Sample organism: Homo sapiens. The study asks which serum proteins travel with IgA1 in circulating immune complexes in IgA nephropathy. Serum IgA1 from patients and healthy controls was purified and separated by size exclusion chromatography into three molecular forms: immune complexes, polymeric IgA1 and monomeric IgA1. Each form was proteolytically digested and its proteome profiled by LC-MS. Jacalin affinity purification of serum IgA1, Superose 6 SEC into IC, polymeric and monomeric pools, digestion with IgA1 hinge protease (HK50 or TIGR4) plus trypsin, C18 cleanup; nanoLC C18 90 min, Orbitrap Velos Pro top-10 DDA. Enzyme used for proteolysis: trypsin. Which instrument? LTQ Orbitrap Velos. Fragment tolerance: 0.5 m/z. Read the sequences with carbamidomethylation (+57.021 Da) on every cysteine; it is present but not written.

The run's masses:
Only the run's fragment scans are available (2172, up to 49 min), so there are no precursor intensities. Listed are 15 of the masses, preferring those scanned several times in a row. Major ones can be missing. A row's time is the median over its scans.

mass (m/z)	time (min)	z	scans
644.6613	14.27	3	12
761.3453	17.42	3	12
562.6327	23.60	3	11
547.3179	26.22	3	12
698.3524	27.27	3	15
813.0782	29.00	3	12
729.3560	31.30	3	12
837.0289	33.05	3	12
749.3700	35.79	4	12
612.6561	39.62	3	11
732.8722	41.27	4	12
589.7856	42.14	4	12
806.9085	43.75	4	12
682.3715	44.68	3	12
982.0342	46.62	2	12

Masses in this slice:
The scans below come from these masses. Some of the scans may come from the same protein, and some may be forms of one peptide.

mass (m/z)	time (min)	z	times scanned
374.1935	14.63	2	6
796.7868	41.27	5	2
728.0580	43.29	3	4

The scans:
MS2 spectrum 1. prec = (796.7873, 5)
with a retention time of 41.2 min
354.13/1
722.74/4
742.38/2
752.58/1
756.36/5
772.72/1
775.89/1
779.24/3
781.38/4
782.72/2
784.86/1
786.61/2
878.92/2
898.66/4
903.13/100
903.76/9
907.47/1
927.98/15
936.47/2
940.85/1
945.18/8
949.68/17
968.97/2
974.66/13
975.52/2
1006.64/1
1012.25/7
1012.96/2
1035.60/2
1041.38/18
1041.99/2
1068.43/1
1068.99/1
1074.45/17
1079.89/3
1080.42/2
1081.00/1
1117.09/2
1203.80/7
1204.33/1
What each peak is:
756.36  y14^2
945.18  b19^2
Candidate: DSVSSSSSM[Oxidation]SSSDTVIDLSLPSLGLGRSRENLAGAHMGR (toss-up) / DSVSSSSSMSSSDTVIDLSLPSLGLGRSRENLAGAHM[Oxidation]GR (long shot) / AQSALTEEMLESSDASQSSSVSVEHSYALLLTEHSKK (long shot)
Source protein: 1-phosphatidylinositol 4,5-bisphosphate phosphodiesterase eta-2 (PLCH2, O75038), if the peptide is right

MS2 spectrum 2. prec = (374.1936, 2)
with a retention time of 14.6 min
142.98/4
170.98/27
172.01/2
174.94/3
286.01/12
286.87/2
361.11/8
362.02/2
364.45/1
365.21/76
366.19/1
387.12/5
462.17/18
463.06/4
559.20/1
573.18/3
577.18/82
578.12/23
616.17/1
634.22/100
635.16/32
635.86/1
What each peak is: no assignments
Candidate: not identified

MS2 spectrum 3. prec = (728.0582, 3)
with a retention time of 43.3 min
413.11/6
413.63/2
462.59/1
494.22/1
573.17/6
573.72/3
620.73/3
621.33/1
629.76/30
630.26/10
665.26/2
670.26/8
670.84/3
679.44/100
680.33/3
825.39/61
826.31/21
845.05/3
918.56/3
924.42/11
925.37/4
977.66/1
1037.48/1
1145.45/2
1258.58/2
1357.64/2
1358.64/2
What each peak is:
1258.58  y10
629.76  y10^2
1357.64  y11
679.44  y11^2
825.39  b7
413.11  b7^2
924.42  b8
620.73  y10-H2O^2
826.31  b7 13C
925.37  b8 13C
1358.64  y11 13C
Candidate: FAHLLDQVSRVDPEMRIR (toss-up)
Source protein: Mitochondrial tRNA methylthiotransferase CDK5RAP1 (CDK5RAP1, Q96SZ6), if the peptide is right

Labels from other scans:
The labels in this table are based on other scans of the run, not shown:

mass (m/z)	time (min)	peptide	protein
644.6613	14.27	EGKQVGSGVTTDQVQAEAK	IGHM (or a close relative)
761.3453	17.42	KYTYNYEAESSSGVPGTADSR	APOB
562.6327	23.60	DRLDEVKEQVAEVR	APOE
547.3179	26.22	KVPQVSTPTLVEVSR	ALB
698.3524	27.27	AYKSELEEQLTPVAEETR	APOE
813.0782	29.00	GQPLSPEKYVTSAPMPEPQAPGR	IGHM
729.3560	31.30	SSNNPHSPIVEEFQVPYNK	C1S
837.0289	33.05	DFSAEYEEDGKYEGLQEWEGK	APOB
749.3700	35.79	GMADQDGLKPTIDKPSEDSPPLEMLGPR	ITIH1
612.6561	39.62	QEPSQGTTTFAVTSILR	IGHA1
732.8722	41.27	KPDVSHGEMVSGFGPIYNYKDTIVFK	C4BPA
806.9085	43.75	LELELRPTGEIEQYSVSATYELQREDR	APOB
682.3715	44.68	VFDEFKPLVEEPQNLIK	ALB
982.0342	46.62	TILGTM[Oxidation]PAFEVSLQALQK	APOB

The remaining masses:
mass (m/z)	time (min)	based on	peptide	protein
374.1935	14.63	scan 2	unknown	-
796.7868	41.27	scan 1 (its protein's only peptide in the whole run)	DSVSSSSSM[Oxidation]SSSDTVIDLSLPSLGLGRSRENLAGAHMGR (only a guess)	PLCH2, if the peptide is right (rests on one peptide)
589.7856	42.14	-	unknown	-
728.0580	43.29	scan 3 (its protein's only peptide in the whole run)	FAHLLDQVSRVDPEMRIR (uncertain)	CDK5RAP1, if the peptide is right (rests on one peptide)